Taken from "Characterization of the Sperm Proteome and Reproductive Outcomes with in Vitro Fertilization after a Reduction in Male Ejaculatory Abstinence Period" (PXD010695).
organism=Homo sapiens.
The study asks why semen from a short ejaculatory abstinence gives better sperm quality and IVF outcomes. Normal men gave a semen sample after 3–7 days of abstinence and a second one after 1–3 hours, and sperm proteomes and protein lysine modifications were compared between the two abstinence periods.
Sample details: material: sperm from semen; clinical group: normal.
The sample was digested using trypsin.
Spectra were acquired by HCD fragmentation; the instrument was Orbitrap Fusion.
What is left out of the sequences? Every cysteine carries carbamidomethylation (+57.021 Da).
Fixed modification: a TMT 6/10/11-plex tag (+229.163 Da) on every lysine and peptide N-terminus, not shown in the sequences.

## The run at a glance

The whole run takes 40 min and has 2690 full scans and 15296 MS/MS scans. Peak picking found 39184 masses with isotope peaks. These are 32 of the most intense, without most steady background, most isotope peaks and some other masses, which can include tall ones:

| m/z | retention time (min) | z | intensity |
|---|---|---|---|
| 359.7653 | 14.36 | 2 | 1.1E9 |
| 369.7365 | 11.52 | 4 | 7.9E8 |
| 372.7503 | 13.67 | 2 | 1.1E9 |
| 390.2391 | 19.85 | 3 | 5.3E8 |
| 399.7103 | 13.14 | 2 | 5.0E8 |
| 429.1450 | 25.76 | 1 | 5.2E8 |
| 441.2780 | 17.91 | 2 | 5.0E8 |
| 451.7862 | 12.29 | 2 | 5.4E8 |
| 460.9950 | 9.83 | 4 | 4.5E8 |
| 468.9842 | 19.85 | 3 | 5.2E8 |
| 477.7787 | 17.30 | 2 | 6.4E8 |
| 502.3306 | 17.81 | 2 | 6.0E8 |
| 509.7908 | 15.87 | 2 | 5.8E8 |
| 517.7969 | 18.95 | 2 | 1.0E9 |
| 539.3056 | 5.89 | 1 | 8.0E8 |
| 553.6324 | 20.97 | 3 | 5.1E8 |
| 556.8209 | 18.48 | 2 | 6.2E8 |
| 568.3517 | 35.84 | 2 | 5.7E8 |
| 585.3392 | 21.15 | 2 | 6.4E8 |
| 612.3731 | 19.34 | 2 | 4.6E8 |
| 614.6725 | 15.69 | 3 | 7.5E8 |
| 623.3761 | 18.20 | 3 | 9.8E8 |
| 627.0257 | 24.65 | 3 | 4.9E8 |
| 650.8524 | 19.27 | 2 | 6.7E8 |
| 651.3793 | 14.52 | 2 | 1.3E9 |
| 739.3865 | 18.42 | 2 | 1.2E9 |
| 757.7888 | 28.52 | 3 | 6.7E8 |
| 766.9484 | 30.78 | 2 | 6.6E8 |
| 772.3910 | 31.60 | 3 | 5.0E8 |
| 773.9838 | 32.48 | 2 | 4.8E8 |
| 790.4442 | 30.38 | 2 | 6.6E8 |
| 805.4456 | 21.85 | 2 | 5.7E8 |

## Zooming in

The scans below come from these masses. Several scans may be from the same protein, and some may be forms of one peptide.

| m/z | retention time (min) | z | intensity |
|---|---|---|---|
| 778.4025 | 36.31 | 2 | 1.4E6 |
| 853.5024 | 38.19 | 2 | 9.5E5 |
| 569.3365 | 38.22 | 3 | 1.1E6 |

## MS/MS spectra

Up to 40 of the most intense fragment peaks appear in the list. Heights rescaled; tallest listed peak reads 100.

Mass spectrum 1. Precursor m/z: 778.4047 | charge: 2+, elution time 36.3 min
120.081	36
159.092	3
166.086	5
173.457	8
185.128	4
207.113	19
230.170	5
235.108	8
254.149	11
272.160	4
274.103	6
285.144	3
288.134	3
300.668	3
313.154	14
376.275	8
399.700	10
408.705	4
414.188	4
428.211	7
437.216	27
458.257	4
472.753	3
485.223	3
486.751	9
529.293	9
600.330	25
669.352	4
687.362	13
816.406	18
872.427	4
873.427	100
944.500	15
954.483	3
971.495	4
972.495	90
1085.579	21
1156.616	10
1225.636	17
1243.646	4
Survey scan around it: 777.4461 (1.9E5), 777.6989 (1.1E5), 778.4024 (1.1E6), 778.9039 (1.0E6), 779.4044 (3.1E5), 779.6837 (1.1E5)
Proposed sequence: NNAASEGVLASFF (prob. 0.99)
Source protein: Cytoplasmic dynein 1 light intermediate chain 2 (DYNC1LI2, O43237)
Assigned peaks: {"imm(F)": 120.081, "y1": 166.086, "LA internal": 185.128, "SF-CO internal": 207.113, "cleaved tag": 230.170, "SF internal": 235.108, "LAS-H2O internal": 254.149, "LAS internal": 272.160, "SEG internal": 274.103, "y2": 313.154, "b2": 458.257, "b3": 529.293, "b4": 600.330, "b5-H2O": 669.352, "b5": 687.362, "b6": 816.406, "b7": 873.427, "a8": 944.500, "b8-H2O": 954.483, "b8": 972.495, "b9": 1085.579, "b10": 1156.616, "b11-H2O": 1225.636, "b11": 1243.646}

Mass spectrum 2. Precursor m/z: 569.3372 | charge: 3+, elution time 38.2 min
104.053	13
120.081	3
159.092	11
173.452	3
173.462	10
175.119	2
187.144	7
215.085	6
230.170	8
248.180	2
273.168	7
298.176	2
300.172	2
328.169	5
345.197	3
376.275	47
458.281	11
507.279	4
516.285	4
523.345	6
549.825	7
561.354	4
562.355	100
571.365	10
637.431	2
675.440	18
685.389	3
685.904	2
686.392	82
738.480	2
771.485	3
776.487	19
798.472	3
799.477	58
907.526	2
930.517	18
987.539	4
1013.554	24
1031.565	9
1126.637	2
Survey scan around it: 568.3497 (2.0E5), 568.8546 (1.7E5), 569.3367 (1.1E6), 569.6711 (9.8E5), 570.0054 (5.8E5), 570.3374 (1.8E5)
Proposed sequence: DLIDLMTLWK (prob. 0.99)
Source protein: F-box only protein 6 (FBXO6, Q9NRD1)
Assigned peaks: {"imm(M)": 104.053, "imm(W)": 159.092, "cleaved tag": 230.170, "y2-NH3^2+": 273.168, "LW internal": 300.172, "b1": 345.197, "y1": 376.275, "b2": 458.281, "y2": 562.355, "b3": 571.365, "y3": 675.440, "b4": 686.392, "a5": 771.485, "y4": 776.487, "b5": 799.477, "y5": 907.526, "b6": 930.517, "b7-H2O": 1013.554, "b7": 1031.565, "b8-H2O": 1126.637}

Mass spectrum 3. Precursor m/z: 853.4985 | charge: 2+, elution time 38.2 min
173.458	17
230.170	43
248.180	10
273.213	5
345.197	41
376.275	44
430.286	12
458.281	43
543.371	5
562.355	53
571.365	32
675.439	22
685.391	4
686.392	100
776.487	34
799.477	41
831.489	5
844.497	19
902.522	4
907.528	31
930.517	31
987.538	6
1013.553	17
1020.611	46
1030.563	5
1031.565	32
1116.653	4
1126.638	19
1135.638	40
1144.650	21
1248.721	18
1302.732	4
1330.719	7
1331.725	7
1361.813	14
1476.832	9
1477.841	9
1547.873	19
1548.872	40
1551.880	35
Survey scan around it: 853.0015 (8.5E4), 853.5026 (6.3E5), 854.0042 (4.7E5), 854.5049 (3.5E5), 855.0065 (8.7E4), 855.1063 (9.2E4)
Same neutral mass as scan 2, in a different charge state and at about the same time. The peaks in common include scan 2's b5, b6, b7, y1, y2, y3, y4 and y5.
Proposed sequence: DLIDLMTLWK (prob. 0.99)
Source protein: F-box only protein 6 (FBXO6, Q9NRD1)
Assigned peaks: {"cleaved tag": 230.170, "b1": 345.197, "y1": 376.275, "a2": 430.286, "b2": 458.281, "a3": 543.371, "y2": 562.355, "b3": 571.365, "y3": 675.439, "b4": 686.392, "y4": 776.487, "b5": 799.477, "precursor-H2O^2+": 844.497, "a6": 902.522, "y5": 907.528, "b6": 930.517, "b7-H2O": 1013.553, "y6": 1020.611, "b7": 1031.565, "a8": 1116.653, "b8-H2O": 1126.638, "y7": 1135.638, "b8": 1144.650, "y8": 1248.721, "a9": 1302.732, "b9": 1330.719, "b9 13C": 1331.725, "y9": 1361.813}

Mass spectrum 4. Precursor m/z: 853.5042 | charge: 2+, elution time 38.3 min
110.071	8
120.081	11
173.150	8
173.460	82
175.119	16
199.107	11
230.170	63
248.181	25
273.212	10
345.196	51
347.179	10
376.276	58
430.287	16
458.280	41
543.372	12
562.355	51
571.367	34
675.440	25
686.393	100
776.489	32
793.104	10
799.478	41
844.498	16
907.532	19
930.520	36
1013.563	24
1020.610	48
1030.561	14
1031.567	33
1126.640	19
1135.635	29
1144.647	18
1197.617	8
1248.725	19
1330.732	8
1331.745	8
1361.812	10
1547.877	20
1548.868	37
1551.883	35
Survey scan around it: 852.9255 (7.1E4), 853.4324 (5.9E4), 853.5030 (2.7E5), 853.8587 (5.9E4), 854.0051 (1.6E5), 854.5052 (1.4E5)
The same neutral mass as scan 2, at another charge and at about the same time. Recurring here: scan 2's b5, b6, b7, y1, y2, y3, y4 and y5.
Proposed sequence: DLIDLMTLWK (prob. 0.99)
Source protein: F-box only protein 6 (FBXO6, Q9NRD1)
Assigned peaks: {"cleaved tag": 230.170, "b1": 345.196, "y1": 376.276, "a2": 430.287, "b2": 458.280, "a3": 543.372, "y2": 562.355, "b3": 571.367, "y3": 675.440, "b4": 686.393, "y4": 776.489, "b5": 799.478, "precursor-H2O^2+": 844.498, "y5": 907.532, "b6": 930.520, "b7-H2O": 1013.563, "y6": 1020.610, "b7": 1031.567, "b8-H2O": 1126.640, "y7": 1135.635, "b8": 1144.647, "y8": 1248.725, "b9": 1330.732, "b9 13C": 1331.745, "y9": 1361.812}

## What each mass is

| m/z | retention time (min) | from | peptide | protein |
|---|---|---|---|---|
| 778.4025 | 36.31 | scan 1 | NNAASEGVLASFF | DYNC1LI2 |
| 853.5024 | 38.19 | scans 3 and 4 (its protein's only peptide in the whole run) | DLIDLMTLWK | FBXO6 (rests on one peptide) |
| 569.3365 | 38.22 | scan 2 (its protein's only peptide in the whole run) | DLIDLMTLWK | FBXO6 (rests on one peptide) |